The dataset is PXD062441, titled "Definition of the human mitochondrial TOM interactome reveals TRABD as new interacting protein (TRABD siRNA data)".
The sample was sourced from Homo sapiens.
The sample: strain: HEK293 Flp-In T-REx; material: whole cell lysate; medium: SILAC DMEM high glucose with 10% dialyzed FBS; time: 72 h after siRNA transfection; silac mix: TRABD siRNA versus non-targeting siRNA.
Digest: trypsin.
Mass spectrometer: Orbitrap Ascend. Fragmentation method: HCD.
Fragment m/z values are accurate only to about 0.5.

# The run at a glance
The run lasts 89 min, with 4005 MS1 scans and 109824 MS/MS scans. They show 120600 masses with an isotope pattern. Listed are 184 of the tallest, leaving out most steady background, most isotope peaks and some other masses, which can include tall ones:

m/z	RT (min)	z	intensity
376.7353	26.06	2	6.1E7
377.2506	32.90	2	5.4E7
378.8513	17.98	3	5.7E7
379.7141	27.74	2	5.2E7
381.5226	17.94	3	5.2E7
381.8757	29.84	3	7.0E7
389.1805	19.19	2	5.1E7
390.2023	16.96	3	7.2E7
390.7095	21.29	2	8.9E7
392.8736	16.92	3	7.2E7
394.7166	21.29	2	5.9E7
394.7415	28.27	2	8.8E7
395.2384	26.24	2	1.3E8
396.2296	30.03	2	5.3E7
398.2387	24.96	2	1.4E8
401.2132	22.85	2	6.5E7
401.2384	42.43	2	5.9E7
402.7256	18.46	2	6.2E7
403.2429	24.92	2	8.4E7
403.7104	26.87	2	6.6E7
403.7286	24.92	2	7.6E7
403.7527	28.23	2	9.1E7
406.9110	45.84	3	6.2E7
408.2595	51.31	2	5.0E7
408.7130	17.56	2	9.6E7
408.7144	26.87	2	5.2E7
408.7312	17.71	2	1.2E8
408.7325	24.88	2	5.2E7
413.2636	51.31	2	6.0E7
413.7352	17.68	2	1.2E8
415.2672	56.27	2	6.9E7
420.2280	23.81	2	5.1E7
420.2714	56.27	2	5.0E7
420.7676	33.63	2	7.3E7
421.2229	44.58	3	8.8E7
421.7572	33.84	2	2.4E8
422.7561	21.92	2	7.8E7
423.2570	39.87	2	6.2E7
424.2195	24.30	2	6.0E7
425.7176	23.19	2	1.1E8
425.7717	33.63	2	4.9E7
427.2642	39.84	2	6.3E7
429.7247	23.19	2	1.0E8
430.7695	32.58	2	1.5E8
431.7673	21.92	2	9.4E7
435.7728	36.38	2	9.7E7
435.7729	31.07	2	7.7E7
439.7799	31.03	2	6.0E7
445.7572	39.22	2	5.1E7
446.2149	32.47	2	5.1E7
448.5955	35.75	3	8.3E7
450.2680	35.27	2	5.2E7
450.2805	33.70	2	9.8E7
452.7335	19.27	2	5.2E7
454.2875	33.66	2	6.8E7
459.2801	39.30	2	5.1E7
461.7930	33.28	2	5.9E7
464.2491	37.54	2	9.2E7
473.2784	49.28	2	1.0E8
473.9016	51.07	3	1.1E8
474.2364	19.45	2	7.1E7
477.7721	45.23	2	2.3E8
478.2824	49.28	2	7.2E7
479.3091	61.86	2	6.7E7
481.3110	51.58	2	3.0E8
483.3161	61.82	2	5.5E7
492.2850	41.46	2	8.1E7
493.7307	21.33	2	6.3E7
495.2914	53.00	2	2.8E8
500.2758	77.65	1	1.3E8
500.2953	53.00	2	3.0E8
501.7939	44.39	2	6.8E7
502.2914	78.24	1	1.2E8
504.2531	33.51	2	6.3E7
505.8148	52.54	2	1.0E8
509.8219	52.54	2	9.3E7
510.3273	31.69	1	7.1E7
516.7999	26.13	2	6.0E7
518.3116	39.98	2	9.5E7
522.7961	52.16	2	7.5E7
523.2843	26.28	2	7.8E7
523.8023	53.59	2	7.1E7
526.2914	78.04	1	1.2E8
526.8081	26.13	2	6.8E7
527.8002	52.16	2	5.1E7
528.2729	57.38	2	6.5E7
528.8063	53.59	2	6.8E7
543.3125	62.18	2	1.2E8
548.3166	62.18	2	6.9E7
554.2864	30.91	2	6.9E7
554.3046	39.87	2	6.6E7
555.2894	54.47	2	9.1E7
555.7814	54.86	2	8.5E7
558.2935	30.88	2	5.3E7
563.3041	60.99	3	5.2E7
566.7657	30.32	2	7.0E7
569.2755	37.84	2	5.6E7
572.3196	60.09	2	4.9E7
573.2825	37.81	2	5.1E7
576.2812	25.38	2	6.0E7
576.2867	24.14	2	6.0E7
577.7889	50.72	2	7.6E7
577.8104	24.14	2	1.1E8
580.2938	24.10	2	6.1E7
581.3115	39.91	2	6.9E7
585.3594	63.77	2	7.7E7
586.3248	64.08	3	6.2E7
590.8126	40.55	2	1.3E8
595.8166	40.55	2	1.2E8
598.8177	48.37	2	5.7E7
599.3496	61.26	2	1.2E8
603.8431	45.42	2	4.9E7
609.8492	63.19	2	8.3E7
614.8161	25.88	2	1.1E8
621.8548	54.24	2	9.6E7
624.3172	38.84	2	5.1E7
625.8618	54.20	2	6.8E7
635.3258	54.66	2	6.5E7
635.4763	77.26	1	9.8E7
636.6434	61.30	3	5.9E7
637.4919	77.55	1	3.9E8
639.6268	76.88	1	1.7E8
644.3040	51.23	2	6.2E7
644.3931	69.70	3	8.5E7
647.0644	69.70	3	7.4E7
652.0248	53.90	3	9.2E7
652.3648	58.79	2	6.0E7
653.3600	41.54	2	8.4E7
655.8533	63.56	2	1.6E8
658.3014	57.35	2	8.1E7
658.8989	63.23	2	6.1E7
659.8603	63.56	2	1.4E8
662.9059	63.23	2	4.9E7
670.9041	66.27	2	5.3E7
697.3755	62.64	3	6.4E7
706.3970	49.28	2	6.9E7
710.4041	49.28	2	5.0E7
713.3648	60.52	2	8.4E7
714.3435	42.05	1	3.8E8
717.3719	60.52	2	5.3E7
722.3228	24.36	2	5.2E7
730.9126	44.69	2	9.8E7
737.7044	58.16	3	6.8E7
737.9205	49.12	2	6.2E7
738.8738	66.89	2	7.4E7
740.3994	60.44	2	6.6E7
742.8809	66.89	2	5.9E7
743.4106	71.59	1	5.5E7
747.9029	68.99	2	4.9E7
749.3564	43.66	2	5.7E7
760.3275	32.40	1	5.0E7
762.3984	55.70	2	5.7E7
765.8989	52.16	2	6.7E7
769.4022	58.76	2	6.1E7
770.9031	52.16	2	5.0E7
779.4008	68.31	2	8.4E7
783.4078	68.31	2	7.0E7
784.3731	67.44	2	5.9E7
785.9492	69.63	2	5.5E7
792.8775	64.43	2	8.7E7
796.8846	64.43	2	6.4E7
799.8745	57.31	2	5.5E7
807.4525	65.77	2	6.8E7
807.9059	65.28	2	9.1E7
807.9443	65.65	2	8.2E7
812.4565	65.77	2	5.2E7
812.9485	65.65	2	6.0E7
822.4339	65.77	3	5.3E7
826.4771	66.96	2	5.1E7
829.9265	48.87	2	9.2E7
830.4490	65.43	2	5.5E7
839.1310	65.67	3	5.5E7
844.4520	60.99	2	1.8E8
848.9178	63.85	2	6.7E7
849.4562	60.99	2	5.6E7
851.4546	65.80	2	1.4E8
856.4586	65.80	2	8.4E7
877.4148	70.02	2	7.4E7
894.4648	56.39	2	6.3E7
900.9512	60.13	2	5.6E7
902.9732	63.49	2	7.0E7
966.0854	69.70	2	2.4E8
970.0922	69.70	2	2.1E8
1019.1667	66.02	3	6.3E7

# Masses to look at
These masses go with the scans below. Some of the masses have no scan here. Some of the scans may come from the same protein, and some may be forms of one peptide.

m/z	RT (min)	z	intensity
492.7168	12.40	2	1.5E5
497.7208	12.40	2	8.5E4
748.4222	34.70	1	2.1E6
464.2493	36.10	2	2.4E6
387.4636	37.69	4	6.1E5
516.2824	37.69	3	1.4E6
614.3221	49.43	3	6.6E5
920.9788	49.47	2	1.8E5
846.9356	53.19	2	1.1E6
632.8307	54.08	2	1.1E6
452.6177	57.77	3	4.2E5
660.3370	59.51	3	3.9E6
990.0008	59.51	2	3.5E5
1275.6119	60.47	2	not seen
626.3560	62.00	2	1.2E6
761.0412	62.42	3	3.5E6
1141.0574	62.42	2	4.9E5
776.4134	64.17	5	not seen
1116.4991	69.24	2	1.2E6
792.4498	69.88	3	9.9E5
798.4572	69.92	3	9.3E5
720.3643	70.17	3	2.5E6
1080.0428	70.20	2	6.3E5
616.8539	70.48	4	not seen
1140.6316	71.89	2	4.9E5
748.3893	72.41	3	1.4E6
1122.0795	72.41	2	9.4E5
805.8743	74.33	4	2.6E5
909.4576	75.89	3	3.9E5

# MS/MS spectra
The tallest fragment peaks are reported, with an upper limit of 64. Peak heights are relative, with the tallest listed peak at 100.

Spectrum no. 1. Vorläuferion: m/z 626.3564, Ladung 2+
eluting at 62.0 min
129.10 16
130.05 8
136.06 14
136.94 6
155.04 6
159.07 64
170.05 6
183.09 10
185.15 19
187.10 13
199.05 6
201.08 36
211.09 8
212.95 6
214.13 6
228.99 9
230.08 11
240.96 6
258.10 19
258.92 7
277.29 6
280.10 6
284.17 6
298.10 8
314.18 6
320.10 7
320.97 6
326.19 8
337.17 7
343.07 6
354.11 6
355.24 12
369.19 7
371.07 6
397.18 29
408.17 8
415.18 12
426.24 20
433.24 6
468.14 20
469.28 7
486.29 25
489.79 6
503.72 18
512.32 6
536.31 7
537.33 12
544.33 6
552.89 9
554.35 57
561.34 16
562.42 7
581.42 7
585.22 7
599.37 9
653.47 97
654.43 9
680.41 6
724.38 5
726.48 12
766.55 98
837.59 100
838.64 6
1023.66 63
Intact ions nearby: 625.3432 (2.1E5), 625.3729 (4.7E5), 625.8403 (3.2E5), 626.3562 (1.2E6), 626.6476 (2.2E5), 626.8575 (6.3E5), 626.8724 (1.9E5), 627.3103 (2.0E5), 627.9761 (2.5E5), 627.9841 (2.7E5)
Leading candidate: EVWALVQAGIR[Label:13C(6)15N(4)] 99%
Source protein: Fatty acid synthase (FASN, P49327)
Explained peaks: 185.15 (y1), 355.24 (y3), 426.24 (y4), 554.35 (y5), 653.47 (y6), 766.55 (y7), 837.59 (y8), 1023.66 (y9), 512.32 (y9^2+), 415.18 (b3), 486.29 (b4), 599.37 (b5), 537.33 (y5-NH3), 211.09 (b2-H2O), 397.18 (b3-H2O), 468.14 (b4-H2O), 581.42 (b5-H2O), 680.41 (b6-H2O), 201.08 (a2), 159.07 (imm W), 654.43 (y6 13C), 838.64 (y8 13C)

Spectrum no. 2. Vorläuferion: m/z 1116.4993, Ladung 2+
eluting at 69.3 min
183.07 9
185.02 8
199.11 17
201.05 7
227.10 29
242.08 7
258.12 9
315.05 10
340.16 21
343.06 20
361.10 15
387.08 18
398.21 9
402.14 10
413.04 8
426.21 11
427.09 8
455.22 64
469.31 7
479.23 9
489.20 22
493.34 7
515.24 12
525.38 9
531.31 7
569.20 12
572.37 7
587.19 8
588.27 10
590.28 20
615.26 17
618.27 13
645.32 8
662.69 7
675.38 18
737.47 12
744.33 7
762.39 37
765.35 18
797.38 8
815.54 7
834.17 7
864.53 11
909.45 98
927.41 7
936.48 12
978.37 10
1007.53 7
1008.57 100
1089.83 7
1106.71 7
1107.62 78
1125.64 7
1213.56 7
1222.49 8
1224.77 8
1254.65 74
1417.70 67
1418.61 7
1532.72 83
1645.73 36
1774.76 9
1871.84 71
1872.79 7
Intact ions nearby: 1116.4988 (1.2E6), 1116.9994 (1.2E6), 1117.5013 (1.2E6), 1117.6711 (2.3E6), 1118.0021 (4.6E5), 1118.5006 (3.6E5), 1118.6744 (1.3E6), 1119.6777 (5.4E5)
Leading candidate: EAC[Carbamidomethyl]PELDYFVVFSSVSC[Carbamidomethyl]GR[Label:13C(6)15N(4)] 99%
Source protein: Fatty acid synthase (FASN, P49327)
Explained peaks: 185.02 (y1), 242.08 (y2), 402.14 (y3), 489.20 (y4), 588.27 (y5), 675.38 (y6), 762.39 (y7), 909.45 (y8), 1008.57 (y9), 1254.65 (y11), 1417.70 (y12), 1532.72 (y13), 1645.73 (y14), 1774.76 (y15), 1871.84 (y16), 936.48 (y16^2+), 201.05 (b2), 361.10 (b3), 587.19 (b5), 815.54 (b7), 978.37 (b8), 1125.64 (b9), 744.33 (y7-H2O), 927.41 (y16-H2O^2+), 1007.53 (y17-H2O^2+), 183.07 (b2-H2O), 343.06 (b3-H2O), 569.20 (b5-H2O), 797.38 (b7-H2O), 1418.61 (y12 13C), 1872.79 (y16 13C)

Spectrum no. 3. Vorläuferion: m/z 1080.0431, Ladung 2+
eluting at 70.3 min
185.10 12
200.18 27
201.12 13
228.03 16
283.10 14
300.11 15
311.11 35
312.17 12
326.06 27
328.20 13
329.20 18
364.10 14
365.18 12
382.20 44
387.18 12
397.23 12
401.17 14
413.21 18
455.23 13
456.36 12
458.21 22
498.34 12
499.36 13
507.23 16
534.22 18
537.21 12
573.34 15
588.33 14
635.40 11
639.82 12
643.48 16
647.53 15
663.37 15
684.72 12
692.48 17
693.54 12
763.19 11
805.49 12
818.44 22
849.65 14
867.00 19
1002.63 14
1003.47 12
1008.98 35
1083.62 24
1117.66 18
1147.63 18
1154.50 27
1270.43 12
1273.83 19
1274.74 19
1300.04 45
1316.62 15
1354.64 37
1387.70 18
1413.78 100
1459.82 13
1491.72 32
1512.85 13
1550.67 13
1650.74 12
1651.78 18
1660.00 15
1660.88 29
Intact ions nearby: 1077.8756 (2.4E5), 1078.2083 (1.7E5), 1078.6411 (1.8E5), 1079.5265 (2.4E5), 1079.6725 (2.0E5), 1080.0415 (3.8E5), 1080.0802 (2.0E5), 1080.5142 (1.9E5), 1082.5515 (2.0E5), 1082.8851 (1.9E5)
Leading candidate: AAPLDSIHSLAAYYIDC[Carbamidomethyl]IR[Label:13C(6)15N(4)] 99%
Source protein: Fatty acid synthase (FASN, P49327)
Explained peaks: 185.10 (y1), 458.21 (y3), 573.34 (y4), 1083.62 (y8), 1154.50 (y9), 1354.64 (y11), 1491.72 (y12), 1008.98 (y17^2+), 805.49 (b8), 1147.63 (b12), 537.21 (b6-H2O)

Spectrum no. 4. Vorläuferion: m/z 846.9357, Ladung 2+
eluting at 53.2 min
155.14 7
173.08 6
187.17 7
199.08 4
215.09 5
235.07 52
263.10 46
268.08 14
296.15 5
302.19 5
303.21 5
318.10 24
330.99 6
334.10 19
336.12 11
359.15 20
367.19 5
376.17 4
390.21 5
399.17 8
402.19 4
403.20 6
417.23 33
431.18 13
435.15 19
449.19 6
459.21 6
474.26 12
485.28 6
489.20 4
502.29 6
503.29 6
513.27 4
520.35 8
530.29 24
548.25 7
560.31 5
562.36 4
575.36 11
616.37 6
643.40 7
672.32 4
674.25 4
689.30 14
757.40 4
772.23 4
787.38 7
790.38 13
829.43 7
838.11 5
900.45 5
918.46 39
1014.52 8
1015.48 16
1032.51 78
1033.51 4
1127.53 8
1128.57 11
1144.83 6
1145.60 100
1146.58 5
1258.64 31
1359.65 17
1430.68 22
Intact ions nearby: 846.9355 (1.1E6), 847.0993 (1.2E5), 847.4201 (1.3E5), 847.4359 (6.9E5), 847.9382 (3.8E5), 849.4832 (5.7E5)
Leading candidate: VYATILNAGTNTDGFK[Label:13C(6)15N(2)] 99%
Source protein: Fatty acid synthase (FASN, P49327)
Explained peaks: 155.14 (y1), 302.19 (y2), 359.15 (y3), 474.26 (y4), 575.36 (y5), 689.30 (y6), 790.38 (y7), 918.46 (y9), 1032.51 (y10), 1145.60 (y11), 1258.64 (y12), 1359.65 (y13), 1430.68 (y14), 263.10 (b2), 334.10 (b3), 435.15 (b4), 548.25 (b5), 672.32 (y6-NH3), 900.45 (y9-H2O), 1014.52 (y10-H2O), 1015.48 (y10-NH3), 1127.53 (y11-H2O), 1128.57 (y11-NH3), 417.23 (b4-H2O), 530.29 (b5-H2O), 643.40 (b6-H2O), 757.40 (b7-H2O), 235.07 (a2), 520.35 (a5), 838.11 (precursor-H2O^2+), 1033.51 (y10 13C), 1146.58 (y11 13C)

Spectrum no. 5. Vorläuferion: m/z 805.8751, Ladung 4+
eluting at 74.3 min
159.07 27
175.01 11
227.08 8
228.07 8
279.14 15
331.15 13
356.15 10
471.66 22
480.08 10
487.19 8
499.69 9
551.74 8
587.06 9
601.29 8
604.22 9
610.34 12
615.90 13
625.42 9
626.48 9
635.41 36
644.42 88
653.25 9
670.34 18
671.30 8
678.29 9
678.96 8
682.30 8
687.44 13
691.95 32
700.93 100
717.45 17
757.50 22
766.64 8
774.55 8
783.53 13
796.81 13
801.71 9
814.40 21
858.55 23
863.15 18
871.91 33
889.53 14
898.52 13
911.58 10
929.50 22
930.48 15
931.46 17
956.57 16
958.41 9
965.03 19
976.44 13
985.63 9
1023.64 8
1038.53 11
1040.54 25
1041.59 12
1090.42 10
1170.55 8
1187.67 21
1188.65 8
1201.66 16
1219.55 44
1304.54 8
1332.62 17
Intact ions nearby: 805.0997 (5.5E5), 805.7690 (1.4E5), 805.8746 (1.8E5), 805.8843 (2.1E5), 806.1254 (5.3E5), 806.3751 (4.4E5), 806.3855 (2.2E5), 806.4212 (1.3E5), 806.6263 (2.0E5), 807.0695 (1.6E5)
Leading candidate: LPESENLQEFWDNLIGGVDM[Carbamidomethyl]VTDDDRR 10%; or LPESENLQEFWDNLIGGVDMVTDDD[Carbamidomethyl]RR 10%; or LPESENLQEFWDNLIGGVDMVTDD[Carbamidomethyl]DRR 10%; or something else 70%
The peaks do not settle the modification site.
Source protein: Fatty acid synthase (FASN, P49327), if the peptide is right
Explained peaks (top candidate): 175.01 (y1), 331.15 (y2), 678.96 (y17^3+), 1219.55 (y20^2+), 670.34 (b6), 783.53 (b7), 911.58 (b8), 1040.54 (b9), 1187.67 (b10), 653.25 (b6-NH3), 1170.55 (b10-NH3), 159.07 (imm W), 671.30 (b6 13C), 1041.59 (b9 13C), 1188.65 (b10 13C)

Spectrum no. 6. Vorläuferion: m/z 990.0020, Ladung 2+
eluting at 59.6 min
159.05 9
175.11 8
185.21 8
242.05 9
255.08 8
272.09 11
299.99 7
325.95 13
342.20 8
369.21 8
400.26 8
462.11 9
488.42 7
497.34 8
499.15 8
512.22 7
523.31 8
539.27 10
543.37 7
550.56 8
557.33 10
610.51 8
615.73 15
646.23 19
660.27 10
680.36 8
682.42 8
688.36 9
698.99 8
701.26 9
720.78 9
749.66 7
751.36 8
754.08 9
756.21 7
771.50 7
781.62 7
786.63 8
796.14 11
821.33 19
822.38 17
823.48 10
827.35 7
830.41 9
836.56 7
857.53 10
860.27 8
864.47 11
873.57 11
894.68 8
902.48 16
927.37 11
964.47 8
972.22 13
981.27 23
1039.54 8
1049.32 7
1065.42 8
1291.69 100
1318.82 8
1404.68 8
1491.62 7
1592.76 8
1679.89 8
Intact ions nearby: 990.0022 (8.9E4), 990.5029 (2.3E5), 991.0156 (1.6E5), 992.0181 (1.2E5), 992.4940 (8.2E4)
Leading candidate: WLSTSIPEAQWHSSLAR[Label:13C(6)15N(4)] 99%
Source protein: Fatty acid synthase (FASN, P49327)
Explained peaks: 185.21 (y1), 543.37 (y5), 680.36 (y6), 1065.42 (y9), 1291.69 (y11), 646.23 (y11^2+), 1404.68 (y12), 1491.62 (y13), 1679.89 (y15), 299.99 (b2), 488.42 (b4), 688.36 (b6), 557.33 (b5-H2O), 272.09 (a2), 660.27 (a6), 369.21 (y3 or b3-H2O), 981.27 (precursor-H2O^2+)

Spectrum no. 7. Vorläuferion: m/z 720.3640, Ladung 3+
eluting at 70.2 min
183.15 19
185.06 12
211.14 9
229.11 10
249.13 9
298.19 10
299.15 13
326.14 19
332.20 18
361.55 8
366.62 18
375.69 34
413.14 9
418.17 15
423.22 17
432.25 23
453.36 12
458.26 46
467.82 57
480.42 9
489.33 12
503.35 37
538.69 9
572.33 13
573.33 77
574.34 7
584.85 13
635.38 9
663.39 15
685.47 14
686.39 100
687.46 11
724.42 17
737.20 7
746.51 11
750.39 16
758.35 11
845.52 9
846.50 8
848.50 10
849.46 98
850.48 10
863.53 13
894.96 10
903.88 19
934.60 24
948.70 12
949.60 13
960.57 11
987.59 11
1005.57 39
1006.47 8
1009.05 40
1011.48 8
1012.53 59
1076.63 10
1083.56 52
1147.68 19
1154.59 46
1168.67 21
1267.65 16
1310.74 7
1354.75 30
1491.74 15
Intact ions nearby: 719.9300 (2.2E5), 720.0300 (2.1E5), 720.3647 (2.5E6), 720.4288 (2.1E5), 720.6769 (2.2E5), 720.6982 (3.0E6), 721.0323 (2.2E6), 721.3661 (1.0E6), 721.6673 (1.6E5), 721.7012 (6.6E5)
Same neutral mass as scan 3, at another charge and at about the same time. Shared peaks include scan 3's y1, y3, y4, y8, y9, y11, y12 and y17^2+.
Leading candidate: AAPLDSIHSLAAYYIDC[Carbamidomethyl]IR[Label:13C(6)15N(4)] 99%
Source protein: Fatty acid synthase (FASN, P49327)
Explained peaks: 185.06 (y1), 298.19 (y2), 458.26 (y3), 573.33 (y4), 686.39 (y5), 849.46 (y6), 1012.53 (y7), 1083.56 (y8), 1154.59 (y9), 1267.65 (y10), 1354.75 (y11), 1491.74 (y12), 746.51 (y12^2+), 903.88 (y15^2+), 960.57 (y16^2+), 1009.05 (y17^2+), 1005.57 (b10), 503.35 (b10^2+), 1076.63 (b11), 538.69 (b11^2+), 1147.68 (b12), 1310.74 (b13), 894.96 (y15-H2O^2+), 987.59 (b10-H2O), 687.46 (y5 13C), 850.48 (y6 13C), 1006.47 (b10 13C)

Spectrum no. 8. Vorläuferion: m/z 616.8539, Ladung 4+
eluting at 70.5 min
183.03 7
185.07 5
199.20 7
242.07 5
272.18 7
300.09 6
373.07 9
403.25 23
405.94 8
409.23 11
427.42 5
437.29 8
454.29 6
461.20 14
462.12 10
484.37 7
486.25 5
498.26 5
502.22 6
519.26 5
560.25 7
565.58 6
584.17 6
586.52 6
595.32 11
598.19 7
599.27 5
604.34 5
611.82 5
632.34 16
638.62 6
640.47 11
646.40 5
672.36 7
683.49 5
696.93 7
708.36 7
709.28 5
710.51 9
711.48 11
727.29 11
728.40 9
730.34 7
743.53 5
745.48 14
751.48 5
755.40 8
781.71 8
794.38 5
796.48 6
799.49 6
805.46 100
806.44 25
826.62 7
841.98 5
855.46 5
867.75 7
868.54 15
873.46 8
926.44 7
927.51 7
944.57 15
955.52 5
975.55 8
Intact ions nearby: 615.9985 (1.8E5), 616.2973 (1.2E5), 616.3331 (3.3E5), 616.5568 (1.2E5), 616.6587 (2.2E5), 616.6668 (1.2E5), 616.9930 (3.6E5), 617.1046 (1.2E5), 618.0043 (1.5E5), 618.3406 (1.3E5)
Leading candidate: TGIIVTTSEAVLLQLVADK[Label:13C(6)15N(2)]DHPK[Label:13C(6)15N(2)] 70%; or something else 30%
Source protein: Isochorismatase domain-containing protein 1 (ISOC1, Q96CN7), if the peptide is right
Explained peaks: 696.93 (y12^2+), 272.18 (b3), 484.37 (b5), 486.25 (y4-H2O), 955.52 (b10-H2O), 745.48 (a8), 640.47 (y5 or y11^2+)

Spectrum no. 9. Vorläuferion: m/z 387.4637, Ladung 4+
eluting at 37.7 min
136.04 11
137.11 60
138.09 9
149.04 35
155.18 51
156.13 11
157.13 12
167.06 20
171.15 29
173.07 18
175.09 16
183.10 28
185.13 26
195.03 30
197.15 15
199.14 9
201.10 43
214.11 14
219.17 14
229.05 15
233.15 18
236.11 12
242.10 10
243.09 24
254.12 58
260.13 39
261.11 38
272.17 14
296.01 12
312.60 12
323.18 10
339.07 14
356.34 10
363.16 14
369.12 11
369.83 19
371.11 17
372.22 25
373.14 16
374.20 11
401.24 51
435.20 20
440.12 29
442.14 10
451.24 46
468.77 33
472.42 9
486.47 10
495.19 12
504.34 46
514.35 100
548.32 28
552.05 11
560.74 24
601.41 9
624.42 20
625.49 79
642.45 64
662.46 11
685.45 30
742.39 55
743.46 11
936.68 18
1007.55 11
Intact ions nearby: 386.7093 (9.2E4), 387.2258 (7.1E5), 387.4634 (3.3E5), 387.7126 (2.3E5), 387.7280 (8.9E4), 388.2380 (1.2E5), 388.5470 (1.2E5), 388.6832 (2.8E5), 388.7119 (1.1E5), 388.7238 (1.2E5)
Leading candidate: VVEVLAGHGHLYSR[Label:13C(6)15N(4)] 99%
Source protein: Fatty acid synthase (FASN, P49327)
Explained peaks: 185.13 (y1), 272.17 (y2), 435.20 (y3), 548.32 (y4), 685.45 (y5), 742.39 (y6), 440.12 (y7^2+), 468.77 (y8^2+), 1007.55 (y9), 504.34 (y9^2+), 560.74 (y10^2+), 199.14 (b2), 167.06 (y1-H2O), 171.15 (a2), 136.04 (imm Y), 743.46 (y6 13C)

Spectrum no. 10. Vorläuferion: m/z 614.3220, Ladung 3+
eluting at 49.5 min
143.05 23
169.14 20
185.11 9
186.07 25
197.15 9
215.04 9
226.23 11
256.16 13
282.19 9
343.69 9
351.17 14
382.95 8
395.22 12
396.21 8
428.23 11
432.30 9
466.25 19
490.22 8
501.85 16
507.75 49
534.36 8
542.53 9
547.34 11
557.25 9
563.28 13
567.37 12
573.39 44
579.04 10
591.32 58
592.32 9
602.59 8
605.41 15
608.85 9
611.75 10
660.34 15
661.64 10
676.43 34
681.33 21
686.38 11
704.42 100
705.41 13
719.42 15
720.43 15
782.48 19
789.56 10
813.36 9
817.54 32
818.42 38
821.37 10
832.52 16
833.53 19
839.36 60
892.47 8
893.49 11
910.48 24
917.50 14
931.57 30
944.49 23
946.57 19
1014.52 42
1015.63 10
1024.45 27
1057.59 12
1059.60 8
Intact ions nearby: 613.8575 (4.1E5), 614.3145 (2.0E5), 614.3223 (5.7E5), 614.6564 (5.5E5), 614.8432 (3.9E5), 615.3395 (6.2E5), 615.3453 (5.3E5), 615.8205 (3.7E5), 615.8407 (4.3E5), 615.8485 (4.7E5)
Leading candidate: RVYATILNAGTNTDGFK 99%
Source protein: Fatty acid synthase (FASN, P49327)
Explained peaks: 351.17 (y3), 466.25 (y4), 567.37 (y5), 681.33 (y6), 782.48 (y7), 839.36 (y8), 910.48 (y9), 1024.45 (y10), 676.43 (y13^2+), 256.16 (b2), 490.22 (b4), 591.32 (b5), 704.42 (b6), 817.54 (b7), 931.57 (b8), 501.85 (b9^2+), 1059.60 (b10), 892.47 (y9-H2O), 573.39 (b5-H2O), 686.38 (b6-H2O), 789.56 (a7), 592.32 (b5 13C), 705.41 (b6 13C)

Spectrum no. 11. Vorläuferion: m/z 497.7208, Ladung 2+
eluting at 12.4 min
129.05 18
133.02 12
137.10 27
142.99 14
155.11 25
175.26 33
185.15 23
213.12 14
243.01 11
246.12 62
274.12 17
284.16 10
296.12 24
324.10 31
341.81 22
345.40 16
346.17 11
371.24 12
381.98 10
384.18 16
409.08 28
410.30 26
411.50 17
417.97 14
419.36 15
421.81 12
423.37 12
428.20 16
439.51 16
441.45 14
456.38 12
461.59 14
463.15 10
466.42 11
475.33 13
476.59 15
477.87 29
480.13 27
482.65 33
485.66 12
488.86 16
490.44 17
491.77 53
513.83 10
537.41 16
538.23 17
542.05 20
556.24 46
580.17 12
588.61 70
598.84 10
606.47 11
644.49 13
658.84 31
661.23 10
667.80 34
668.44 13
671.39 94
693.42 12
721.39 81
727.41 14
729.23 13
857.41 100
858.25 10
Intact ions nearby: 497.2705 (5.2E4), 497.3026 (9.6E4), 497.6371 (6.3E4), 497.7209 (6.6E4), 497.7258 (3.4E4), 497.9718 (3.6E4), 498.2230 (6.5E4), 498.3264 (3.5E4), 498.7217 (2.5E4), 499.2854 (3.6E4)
Leading candidate: HWDQNER[Label:13C(6)15N(4)] 98%
Source protein: Amino acid transporter heavy chain SLC3A2 (SLC3A2, P08195)
Explained peaks: 185.15 (y1), 428.20 (y3), 556.24 (y4), 671.39 (y5), 857.41 (y6), 324.10 (b2), 538.23 (y4-H2O), 296.12 (a2), 488.86 (precursor-H2O^2+), 858.25 (y6 13C)

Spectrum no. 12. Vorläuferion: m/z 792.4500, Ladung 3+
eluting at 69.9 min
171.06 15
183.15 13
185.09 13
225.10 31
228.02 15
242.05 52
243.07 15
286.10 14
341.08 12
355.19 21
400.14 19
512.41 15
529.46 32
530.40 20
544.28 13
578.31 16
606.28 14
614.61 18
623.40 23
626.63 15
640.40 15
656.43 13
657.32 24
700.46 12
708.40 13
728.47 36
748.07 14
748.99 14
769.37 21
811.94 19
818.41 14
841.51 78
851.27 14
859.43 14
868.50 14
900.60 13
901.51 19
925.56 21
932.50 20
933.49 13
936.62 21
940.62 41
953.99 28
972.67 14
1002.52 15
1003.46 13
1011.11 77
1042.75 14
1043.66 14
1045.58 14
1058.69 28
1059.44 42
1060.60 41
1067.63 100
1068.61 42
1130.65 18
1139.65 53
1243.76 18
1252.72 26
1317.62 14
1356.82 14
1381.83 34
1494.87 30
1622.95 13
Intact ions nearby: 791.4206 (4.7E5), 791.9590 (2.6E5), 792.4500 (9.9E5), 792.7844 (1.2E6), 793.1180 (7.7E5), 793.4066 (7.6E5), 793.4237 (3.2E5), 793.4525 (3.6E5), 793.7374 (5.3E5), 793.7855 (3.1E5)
Leading candidate: LQLNGNLQLELAQVLAQERPK 99%
Source protein: Fatty acid synthase (FASN, P49327)
Explained peaks: 400.14 (y3), 529.46 (y4), 657.32 (y5), 728.47 (y6), 841.51 (y7), 940.62 (y8), 1068.61 (y9), 1139.65 (y10), 1252.72 (y11), 1381.83 (y12), 1494.87 (y13), 748.07 (y13^2+), 1622.95 (y14), 811.94 (y14^2+), 868.50 (y15^2+), 925.56 (y16^2+), 953.99 (y17^2+), 1011.11 (y18^2+), 1067.63 (y19^2+), 242.05 (b2), 355.19 (b3), 640.40 (b6), 225.10 (b2-NH3), 623.40 (b6-NH3)

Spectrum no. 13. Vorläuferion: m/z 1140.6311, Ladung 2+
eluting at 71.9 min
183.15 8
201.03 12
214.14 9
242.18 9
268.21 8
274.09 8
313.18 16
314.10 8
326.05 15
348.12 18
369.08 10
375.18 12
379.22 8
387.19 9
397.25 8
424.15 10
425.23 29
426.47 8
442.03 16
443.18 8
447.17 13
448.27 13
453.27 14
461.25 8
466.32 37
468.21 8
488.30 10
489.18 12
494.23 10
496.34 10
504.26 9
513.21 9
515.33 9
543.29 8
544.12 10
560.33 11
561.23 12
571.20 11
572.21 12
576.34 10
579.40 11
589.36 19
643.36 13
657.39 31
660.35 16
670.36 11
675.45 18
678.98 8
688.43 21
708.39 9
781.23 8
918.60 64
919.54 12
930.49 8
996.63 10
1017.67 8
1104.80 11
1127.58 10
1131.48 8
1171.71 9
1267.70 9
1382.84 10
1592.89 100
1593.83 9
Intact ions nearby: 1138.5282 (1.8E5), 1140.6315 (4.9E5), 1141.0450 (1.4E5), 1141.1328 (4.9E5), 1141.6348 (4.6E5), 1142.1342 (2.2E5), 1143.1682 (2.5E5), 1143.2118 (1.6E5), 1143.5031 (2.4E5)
Leading candidate: QLAEFVPLDYSVPIEIPTIK[Label:13C(6)15N(2)] 99%
Source protein: Large ribosomal subunit protein mL65 (MRPS30, Q9NP92)
Explained peaks: 268.21 (y2), 466.32 (y4), 579.40 (y5), 708.39 (y6), 918.60 (y8), 1017.67 (y9), 1104.80 (y10), 1267.70 (y11), 1382.84 (y12), 1592.89 (y14), 242.18 (b2), 313.18 (b3), 589.36 (b5), 688.43 (b6), 424.15 (b4-H2O), 425.23 (b4-NH3), 571.20 (b5-H2O), 572.21 (b5-NH3), 670.36 (b6-H2O), 996.63 (b9-NH3), 214.14 (a2), 561.23 (a5), 660.35 (a6), 1131.48 (precursor-H2O^2+), 919.54 (y8 13C), 1593.83 (y14 13C)

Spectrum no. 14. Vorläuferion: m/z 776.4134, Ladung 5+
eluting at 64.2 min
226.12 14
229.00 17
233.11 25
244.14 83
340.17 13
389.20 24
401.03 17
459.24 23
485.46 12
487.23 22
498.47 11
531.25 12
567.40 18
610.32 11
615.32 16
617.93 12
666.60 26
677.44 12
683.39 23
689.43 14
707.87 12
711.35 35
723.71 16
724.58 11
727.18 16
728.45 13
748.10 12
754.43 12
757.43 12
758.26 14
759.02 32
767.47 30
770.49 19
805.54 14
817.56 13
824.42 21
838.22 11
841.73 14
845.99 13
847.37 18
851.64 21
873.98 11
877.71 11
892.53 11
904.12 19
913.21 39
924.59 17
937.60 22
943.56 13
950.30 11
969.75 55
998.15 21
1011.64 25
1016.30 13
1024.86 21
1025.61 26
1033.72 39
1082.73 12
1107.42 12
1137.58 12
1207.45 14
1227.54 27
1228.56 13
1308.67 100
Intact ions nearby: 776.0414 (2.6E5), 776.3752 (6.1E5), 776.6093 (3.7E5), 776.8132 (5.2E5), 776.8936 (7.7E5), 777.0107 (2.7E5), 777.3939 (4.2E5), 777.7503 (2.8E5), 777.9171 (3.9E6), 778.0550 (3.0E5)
Leading candidate: GGNVGINSFGFGGSNVHIILR[Label:13C(6)15N(4)]PNTQPPPAPAPHATLPR[Label:13C(6)15N(4)] 90%
Source protein: Fatty acid synthase (FASN, P49327)
Explained peaks: 567.40 (y5), 485.46 (y9^2+), 1137.58 (y11), 617.93 (y12^2+), 666.60 (y13^2+), 1082.73 (y20^2+), 229.00 (b3), 1107.42 (b12), 969.75 (y9 or y18^2+)

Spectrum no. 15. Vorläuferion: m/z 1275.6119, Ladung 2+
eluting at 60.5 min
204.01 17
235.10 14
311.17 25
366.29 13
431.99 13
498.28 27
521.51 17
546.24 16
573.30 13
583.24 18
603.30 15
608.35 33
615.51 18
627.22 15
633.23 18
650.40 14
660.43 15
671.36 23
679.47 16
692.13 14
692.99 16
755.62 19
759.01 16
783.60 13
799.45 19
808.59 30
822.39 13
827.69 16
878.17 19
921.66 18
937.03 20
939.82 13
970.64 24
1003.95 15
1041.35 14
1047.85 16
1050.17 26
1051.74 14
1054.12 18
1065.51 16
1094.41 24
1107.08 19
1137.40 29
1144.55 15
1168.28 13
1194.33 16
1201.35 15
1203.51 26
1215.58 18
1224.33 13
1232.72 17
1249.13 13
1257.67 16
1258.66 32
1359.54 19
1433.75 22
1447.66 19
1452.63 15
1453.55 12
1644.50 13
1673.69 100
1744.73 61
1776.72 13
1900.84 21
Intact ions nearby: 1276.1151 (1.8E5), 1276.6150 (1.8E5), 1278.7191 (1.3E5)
Leading candidate: SLYQSAGVAPESFEYIEAHGTGTK[Label:13C(6)15N(2)] 75%; or something else 25%
Source protein: Fatty acid synthase (FASN, P49327), if the peptide is right
Explained peaks: 608.35 (y6), 679.47 (y7), 808.59 (y8), 921.66 (y9), 1447.66 (y13), 1673.69 (y15), 1744.73 (y16), 1900.84 (y18), 650.40 (b6), 633.23 (b6-NH3)

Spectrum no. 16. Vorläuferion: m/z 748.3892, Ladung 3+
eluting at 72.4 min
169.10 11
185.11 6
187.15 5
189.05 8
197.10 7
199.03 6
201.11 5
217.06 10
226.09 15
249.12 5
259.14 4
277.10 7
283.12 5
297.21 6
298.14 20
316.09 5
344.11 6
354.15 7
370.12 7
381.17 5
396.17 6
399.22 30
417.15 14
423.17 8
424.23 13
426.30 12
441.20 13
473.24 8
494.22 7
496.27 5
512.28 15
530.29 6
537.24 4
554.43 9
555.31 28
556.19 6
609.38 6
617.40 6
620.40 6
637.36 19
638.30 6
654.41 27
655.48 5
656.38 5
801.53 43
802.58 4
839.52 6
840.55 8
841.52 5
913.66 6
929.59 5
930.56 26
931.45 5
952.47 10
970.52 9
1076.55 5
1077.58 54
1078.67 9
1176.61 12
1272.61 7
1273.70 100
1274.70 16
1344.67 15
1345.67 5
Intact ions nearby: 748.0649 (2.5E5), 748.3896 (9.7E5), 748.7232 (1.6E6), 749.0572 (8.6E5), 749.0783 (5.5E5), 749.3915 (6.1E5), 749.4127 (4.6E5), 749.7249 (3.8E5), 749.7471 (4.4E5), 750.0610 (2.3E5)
Leading candidate: DTVTISGPQAPVFEFVEQLR[Label:13C(6)15N(4)] 99%
Source protein: Fatty acid synthase (FASN, P49327)
Explained peaks: 185.11 (y1), 426.30 (y3), 555.31 (y4), 654.41 (y5), 801.53 (y6), 930.56 (y7), 1077.58 (y8), 1176.61 (y9), 1273.70 (y10), 1344.67 (y11), 217.06 (b2), 316.09 (b3), 417.15 (b4), 530.29 (b5), 617.40 (b6), 970.52 (b10), 537.24 (y4-H2O), 199.03 (b2-H2O), 399.22 (b4-H2O), 512.28 (b5-H2O), 656.38 (b7-H2O), 952.47 (b10-H2O), 189.05 (a2), 298.14 (y2 or b3-H2O), 637.36 (y10^2+ or y5-NH3), 556.19 (y4 13C), 655.48 (y5 13C), 802.58 (y6 13C), 931.45 (y7 13C), 1078.67 (y8 13C), 1274.70 (y10 13C), 1345.67 (y11 13C)

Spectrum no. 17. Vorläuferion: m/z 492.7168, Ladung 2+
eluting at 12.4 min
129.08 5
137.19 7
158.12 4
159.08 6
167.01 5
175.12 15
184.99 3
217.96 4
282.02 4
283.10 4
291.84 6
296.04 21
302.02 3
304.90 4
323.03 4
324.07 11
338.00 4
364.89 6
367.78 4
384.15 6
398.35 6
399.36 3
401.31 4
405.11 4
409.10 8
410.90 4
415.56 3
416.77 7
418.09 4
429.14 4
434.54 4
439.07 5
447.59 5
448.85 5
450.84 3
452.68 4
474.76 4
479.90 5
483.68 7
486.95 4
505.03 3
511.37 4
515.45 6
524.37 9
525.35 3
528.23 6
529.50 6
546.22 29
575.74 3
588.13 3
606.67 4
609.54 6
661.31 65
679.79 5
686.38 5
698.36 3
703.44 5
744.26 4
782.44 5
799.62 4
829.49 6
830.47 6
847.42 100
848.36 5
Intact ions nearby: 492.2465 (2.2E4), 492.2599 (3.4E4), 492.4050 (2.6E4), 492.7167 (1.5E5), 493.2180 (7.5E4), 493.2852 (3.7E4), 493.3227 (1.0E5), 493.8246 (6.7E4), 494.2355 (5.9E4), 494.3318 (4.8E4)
Compared with scan 11, the neutral mass is about 10.01 Da lighter. The peaks in common include that scan's b2. Moved by the same mass: scan 11's y1 to 175.12, y4 to 546.22, y5 to 661.31, y6 to 847.42.
Leading candidate: HWDQNER 95%
Source protein: Amino acid transporter heavy chain SLC3A2 (SLC3A2, P08195)
Explained peaks: 175.12 (y1), 546.22 (y4), 661.31 (y5), 847.42 (y6), 324.07 (b2), 158.12 (y1-NH3), 528.23 (y4-H2O), 296.04 (a2), 159.08 (imm W), 848.36 (y6 13C)

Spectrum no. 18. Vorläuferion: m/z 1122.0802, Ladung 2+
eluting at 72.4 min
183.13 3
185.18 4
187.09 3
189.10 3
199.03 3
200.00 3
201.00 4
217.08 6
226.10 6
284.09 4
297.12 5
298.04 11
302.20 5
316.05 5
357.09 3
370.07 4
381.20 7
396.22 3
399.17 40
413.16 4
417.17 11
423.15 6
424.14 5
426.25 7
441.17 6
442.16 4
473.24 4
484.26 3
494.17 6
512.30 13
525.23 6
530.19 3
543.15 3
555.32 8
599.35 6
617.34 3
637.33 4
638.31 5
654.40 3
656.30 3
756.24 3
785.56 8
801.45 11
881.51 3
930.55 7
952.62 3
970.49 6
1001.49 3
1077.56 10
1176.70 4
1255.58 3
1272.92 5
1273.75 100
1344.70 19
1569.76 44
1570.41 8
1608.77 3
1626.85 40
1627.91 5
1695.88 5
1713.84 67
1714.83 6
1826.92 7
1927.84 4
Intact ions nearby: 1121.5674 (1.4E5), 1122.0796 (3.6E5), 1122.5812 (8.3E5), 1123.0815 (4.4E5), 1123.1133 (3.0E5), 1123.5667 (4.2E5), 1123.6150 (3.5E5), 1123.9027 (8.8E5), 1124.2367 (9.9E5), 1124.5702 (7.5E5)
The same neutral mass as scan 16, in a different charge state and at about the same time. Shared peaks include that scan's y4, y5, y6, y7, y8, y9, y10 and y11.
Leading candidate: DTVTISGPQAPVFEFVEQLR[Label:13C(6)15N(4)] 99%
Source protein: Fatty acid synthase (FASN, P49327)
Explained peaks: 185.18 (y1), 426.25 (y3), 555.32 (y4), 654.40 (y5), 801.45 (y6), 930.55 (y7), 1077.56 (y8), 1176.70 (y9), 1273.75 (y10), 1344.70 (y11), 1569.76 (y13), 785.56 (y13^2+), 1626.85 (y14), 1713.84 (y15), 1826.92 (y16), 217.08 (b2), 316.05 (b3), 417.17 (b4), 530.19 (b5), 617.34 (b6), 970.49 (b10), 1255.58 (y10-H2O), 1608.77 (y14-H2O), 1695.88 (y15-H2O), 199.03 (b2-H2O), 298.04 (b3-H2O), 399.17 (b4-H2O), 512.30 (b5-H2O), 599.35 (b6-H2O), 656.30 (b7-H2O), 881.51 (b9-H2O), 1927.84 (b18-H2O), 189.10 (a2), 1627.91 (y14 13C), 1714.83 (y15 13C)

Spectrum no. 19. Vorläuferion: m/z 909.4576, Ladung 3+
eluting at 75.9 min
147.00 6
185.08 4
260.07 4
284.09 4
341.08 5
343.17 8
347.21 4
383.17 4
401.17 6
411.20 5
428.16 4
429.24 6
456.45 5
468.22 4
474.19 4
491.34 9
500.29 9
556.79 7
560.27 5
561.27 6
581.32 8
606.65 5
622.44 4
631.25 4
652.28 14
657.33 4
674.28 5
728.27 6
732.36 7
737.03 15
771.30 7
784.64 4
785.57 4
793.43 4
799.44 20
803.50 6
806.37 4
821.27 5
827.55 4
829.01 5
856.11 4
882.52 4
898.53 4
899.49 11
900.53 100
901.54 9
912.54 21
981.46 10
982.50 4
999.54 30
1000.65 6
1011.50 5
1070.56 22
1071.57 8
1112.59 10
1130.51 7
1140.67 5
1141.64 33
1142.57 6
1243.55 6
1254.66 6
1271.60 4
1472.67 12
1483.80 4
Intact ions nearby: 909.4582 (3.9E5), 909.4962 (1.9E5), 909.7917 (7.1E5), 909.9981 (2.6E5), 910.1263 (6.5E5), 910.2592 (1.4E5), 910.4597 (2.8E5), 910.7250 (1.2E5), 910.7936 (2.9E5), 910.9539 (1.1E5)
Leading candidate: HSQDLAFLSMLNDIAAVPATAMPFR[Label:13C(6)15N(4)] 99%
Source protein: Fatty acid synthase (FASN, P49327)
Explained peaks: 185.08 (y1), 429.24 (y3), 560.27 (y4), 631.25 (y5), 732.36 (y6), 803.50 (y7), 900.53 (y8), 1070.56 (y10), 1141.64 (y11), 1254.66 (y12), 1483.80 (y14), 468.22 (b4), 581.32 (b5), 652.28 (b6), 912.54 (b8), 1130.51 (b10), 1243.55 (b11), 622.44 (b11^2+), 1472.67 (b13), 737.03 (b13^2+), 793.43 (b14^2+), 829.01 (b15^2+), 1271.60 (b24^2+), 411.20 (y3-H2O), 882.52 (y8-H2O), 981.46 (b9-H2O), 1112.59 (b10-H2O), 1140.67 (b22-H2O^2+), 491.34 (b9-H2O^2+ or y9-H2O^2+), 500.29 (b9^2+ or y9^2+), 999.54 (y9 or b9), 901.54 (y8 13C), 1071.57 (y10 13C), 1142.57 (y11 13C)

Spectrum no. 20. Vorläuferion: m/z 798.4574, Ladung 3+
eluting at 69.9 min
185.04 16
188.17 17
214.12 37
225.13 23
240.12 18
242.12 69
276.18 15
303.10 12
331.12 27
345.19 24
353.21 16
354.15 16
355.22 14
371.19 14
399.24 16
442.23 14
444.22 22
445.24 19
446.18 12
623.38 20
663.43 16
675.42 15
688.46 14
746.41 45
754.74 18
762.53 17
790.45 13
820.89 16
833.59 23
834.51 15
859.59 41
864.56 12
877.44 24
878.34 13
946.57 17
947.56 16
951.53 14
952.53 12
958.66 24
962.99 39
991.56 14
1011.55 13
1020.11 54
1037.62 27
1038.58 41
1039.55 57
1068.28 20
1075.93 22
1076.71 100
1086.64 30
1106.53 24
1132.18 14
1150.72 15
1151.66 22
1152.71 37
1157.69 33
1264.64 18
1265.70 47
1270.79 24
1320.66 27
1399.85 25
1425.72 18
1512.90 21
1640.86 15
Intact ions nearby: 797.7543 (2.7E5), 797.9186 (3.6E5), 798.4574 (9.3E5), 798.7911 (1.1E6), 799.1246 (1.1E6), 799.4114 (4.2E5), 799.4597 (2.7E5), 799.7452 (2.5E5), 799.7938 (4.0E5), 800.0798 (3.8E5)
Compared with scan 12, this peptide measures about 18.02 Da heavier. The peaks in common include that scan's b2. Moved by the same mass: scan 12's y5 to 675.42, y6 to 746.41, y7 to 859.59, y8 to 958.66, y9 to 1086.64.
Leading candidate: LQLNGNLQLELAQVLAQER[Label:13C(6)15N(4)]PK[Label:13C(6)15N(2)] 99%
Source protein: Fatty acid synthase (FASN, P49327)
Explained peaks: 675.42 (y5), 746.41 (y6), 859.59 (y7), 958.66 (y8), 1086.64 (y9), 1157.69 (y10), 1270.79 (y11), 1399.85 (y12), 1512.90 (y13), 1640.86 (y14), 820.89 (y14^2+), 877.44 (y15^2+), 962.99 (y17^2+), 1020.11 (y18^2+), 1076.71 (y19^2+), 242.12 (b2), 225.13 (b2-NH3), 864.56 (b8-NH3), 214.12 (a2), 623.38 (b6-NH3 or y16^3+)

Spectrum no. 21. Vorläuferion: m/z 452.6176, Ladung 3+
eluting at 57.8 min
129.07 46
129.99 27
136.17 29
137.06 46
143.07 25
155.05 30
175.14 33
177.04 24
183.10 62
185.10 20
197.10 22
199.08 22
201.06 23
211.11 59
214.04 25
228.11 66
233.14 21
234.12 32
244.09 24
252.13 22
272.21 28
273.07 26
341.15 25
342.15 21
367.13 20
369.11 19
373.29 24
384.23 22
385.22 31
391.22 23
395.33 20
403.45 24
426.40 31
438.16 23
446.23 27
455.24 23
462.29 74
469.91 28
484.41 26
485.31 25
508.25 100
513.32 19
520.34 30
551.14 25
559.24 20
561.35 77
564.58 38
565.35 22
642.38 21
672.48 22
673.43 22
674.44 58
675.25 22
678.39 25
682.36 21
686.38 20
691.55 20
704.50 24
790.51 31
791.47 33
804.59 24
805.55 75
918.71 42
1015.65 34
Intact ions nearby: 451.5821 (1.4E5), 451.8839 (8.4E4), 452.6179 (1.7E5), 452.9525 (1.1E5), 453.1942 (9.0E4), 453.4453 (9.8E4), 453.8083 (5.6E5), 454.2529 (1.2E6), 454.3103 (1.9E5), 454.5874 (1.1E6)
Leading candidate: VQIPIMLVGNK[Label:13C(6)15N(2)]K[Label:13C(6)15N(2)] 99%
Source protein: GTP-binding protein Rheb (RHEB, Q15382)
Explained peaks: 155.05 (y1), 462.29 (y4), 561.35 (y5), 674.44 (y6), 805.55 (y7), 403.45 (y7^2+), 918.71 (y8), 1015.65 (y9), 508.25 (y9^2+), 228.11 (b2), 341.15 (b3), 682.36 (b6), 137.06 (y1-H2O), 211.11 (b2-NH3), 675.25 (y6 13C)

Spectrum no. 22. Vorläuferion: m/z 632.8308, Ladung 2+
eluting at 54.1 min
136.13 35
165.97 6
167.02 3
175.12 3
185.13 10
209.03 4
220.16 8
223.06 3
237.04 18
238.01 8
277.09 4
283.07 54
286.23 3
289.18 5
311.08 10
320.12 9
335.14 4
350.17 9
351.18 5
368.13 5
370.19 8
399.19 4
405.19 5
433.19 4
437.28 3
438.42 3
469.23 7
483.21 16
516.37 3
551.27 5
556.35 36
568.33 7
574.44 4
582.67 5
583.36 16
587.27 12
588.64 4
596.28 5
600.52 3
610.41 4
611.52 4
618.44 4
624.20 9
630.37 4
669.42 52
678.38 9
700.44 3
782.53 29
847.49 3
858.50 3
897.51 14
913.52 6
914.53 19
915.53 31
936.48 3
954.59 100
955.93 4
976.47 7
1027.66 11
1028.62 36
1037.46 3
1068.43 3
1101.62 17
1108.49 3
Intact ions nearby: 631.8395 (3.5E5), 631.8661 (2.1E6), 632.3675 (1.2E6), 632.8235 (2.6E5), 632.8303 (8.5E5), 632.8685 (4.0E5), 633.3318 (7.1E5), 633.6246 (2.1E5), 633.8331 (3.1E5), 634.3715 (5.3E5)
Leading candidate: YFGDIISVGQR[Label:13C(6)15N(4)] 99%
Source protein: Isochorismatase domain-containing protein 1 (ISOC1, Q96CN7)
Explained peaks: 185.13 (y1), 370.19 (y3), 469.23 (y4), 556.35 (y5), 669.42 (y6), 782.53 (y7), 897.51 (y8), 954.59 (y9), 1101.62 (y10), 551.27 (y10^2+), 311.08 (b2), 368.13 (b3), 483.21 (b4), 596.28 (b5), 936.48 (y9-H2O), 350.17 (b3-H2O), 283.07 (a2), 568.33 (a5)

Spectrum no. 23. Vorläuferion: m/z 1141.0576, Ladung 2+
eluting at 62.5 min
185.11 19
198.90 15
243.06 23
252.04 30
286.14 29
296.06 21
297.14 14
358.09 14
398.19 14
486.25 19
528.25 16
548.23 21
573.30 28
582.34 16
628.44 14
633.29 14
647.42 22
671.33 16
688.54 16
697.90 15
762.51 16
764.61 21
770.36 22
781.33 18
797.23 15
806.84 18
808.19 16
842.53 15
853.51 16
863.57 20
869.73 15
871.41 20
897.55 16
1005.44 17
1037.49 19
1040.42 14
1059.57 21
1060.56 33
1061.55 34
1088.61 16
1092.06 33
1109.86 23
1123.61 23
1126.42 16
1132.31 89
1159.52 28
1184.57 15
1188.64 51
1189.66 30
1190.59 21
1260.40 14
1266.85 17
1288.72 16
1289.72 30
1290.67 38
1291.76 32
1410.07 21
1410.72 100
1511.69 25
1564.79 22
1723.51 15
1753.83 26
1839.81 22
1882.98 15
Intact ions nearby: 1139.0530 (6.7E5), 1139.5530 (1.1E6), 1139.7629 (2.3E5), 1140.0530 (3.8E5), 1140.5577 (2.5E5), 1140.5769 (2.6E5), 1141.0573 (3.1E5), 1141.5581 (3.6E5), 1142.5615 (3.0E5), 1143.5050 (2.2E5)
Leading candidate: DGLLENQTPEFFQDVC[Carbamidomethyl]K[Label:13C(6)15N(2)]PK[Label:13C(6)15N(2)] 99%
Source protein: Fatty acid synthase (FASN, P49327)
Explained peaks: 252.04 (y2), 548.23 (y4), 647.42 (y5), 762.51 (y6), 1037.49 (y8), 1184.57 (y9), 1410.72 (y11), 1511.69 (y12), 1753.83 (y14), 1882.98 (y15), 286.14 (b3), 528.25 (b5), 770.36 (b7), 871.41 (b8), 853.51 (b8-H2O), 1132.31 (precursor-H2O^2+)

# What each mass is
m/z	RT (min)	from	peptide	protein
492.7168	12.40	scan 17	HWDQNER	SLC3A2
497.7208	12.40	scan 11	HWDQNER[Label:13C(6)15N(4)]	SLC3A2
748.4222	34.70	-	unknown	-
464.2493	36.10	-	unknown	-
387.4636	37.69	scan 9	VVEVLAGHGHLYSR[Label:13C(6)15N(4)]	FASN
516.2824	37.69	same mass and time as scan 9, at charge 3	VVEVLAGHGHLYSR[Label:13C(6)15N(4)]	FASN
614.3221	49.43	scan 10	RVYATILNAGTNTDGFK	FASN
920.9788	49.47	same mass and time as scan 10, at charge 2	RVYATILNAGTNTDGFK	FASN
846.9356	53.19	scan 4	VYATILNAGTNTDGFK[Label:13C(6)15N(2)]	FASN
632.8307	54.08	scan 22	YFGDIISVGQR[Label:13C(6)15N(4)]	ISOC1
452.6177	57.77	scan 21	VQIPIMLVGNK[Label:13C(6)15N(2)]K[Label:13C(6)15N(2)]	RHEB
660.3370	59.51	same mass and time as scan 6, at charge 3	WLSTSIPEAQWHSSLAR[Label:13C(6)15N(4)]	FASN
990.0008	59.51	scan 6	WLSTSIPEAQWHSSLAR[Label:13C(6)15N(4)]	FASN
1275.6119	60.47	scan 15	SLYQSAGVAPESFEYIEAHGTGTK[Label:13C(6)15N(2)] (uncertain)	FASN, if the peptide is right
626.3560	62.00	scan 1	EVWALVQAGIR[Label:13C(6)15N(4)]	FASN
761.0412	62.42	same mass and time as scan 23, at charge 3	DGLLENQTPEFFQDVC[Carbamidomethyl]K[Label:13C(6)15N(2)]PK[Label:13C(6)15N(2)]	FASN
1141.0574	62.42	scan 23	DGLLENQTPEFFQDVC[Carbamidomethyl]K[Label:13C(6)15N(2)]PK[Label:13C(6)15N(2)]	FASN
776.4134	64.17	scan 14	GGNVGINSFGFGGSNVHIILR[Label:13C(6)15N(4)]PNTQPPPAPAPHATLPR[Label:13C(6)15N(4)]	FASN
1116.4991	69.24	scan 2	EAC[Carbamidomethyl]PELDYFVVFSSVSC[Carbamidomethyl]GR[Label:13C(6)15N(4)]	FASN
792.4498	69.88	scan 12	LQLNGNLQLELAQVLAQERPK	FASN
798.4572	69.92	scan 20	LQLNGNLQLELAQVLAQER[Label:13C(6)15N(4)]PK[Label:13C(6)15N(2)]	FASN
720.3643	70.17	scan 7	AAPLDSIHSLAAYYIDC[Carbamidomethyl]IR[Label:13C(6)15N(4)]	FASN
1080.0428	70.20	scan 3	AAPLDSIHSLAAYYIDC[Carbamidomethyl]IR[Label:13C(6)15N(4)]	FASN
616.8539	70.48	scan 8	TGIIVTTSEAVLLQLVADK[Label:13C(6)15N(2)]DHPK[Label:13C(6)15N(2)] (uncertain)	ISOC1, if the peptide is right
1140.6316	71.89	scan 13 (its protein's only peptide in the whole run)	QLAEFVPLDYSVPIEIPTIK[Label:13C(6)15N(2)]	MRPS30 (rests on one peptide)
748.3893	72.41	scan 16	DTVTISGPQAPVFEFVEQLR[Label:13C(6)15N(4)]	FASN
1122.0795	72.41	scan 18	DTVTISGPQAPVFEFVEQLR[Label:13C(6)15N(4)]	FASN
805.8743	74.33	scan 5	LPESENLQEFWDNLIGGVDM[Carbamidomethyl]VTDDDRR (only a guess)	FASN, if the peptide is right
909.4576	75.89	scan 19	HSQDLAFLSMLNDIAAVPATAMPFR[Label:13C(6)15N(4)]	FASN

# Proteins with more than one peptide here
- Scans 1, 2, 3, 4, 6, 7, 9, 10, 12, 14, 16, 18, 19, 20 and 23: 12 peptides of Fatty acid synthase (FASN, P49327). These scans cover residues 241-257, 385-422, 444-468, 647-666, 712-728, 1188-1208, 1242-1255, 1809-1819, 1977-1995, 2008-2026 and 2276-2294 of its 2511 residues. Scans 5 and 15 may belong here too.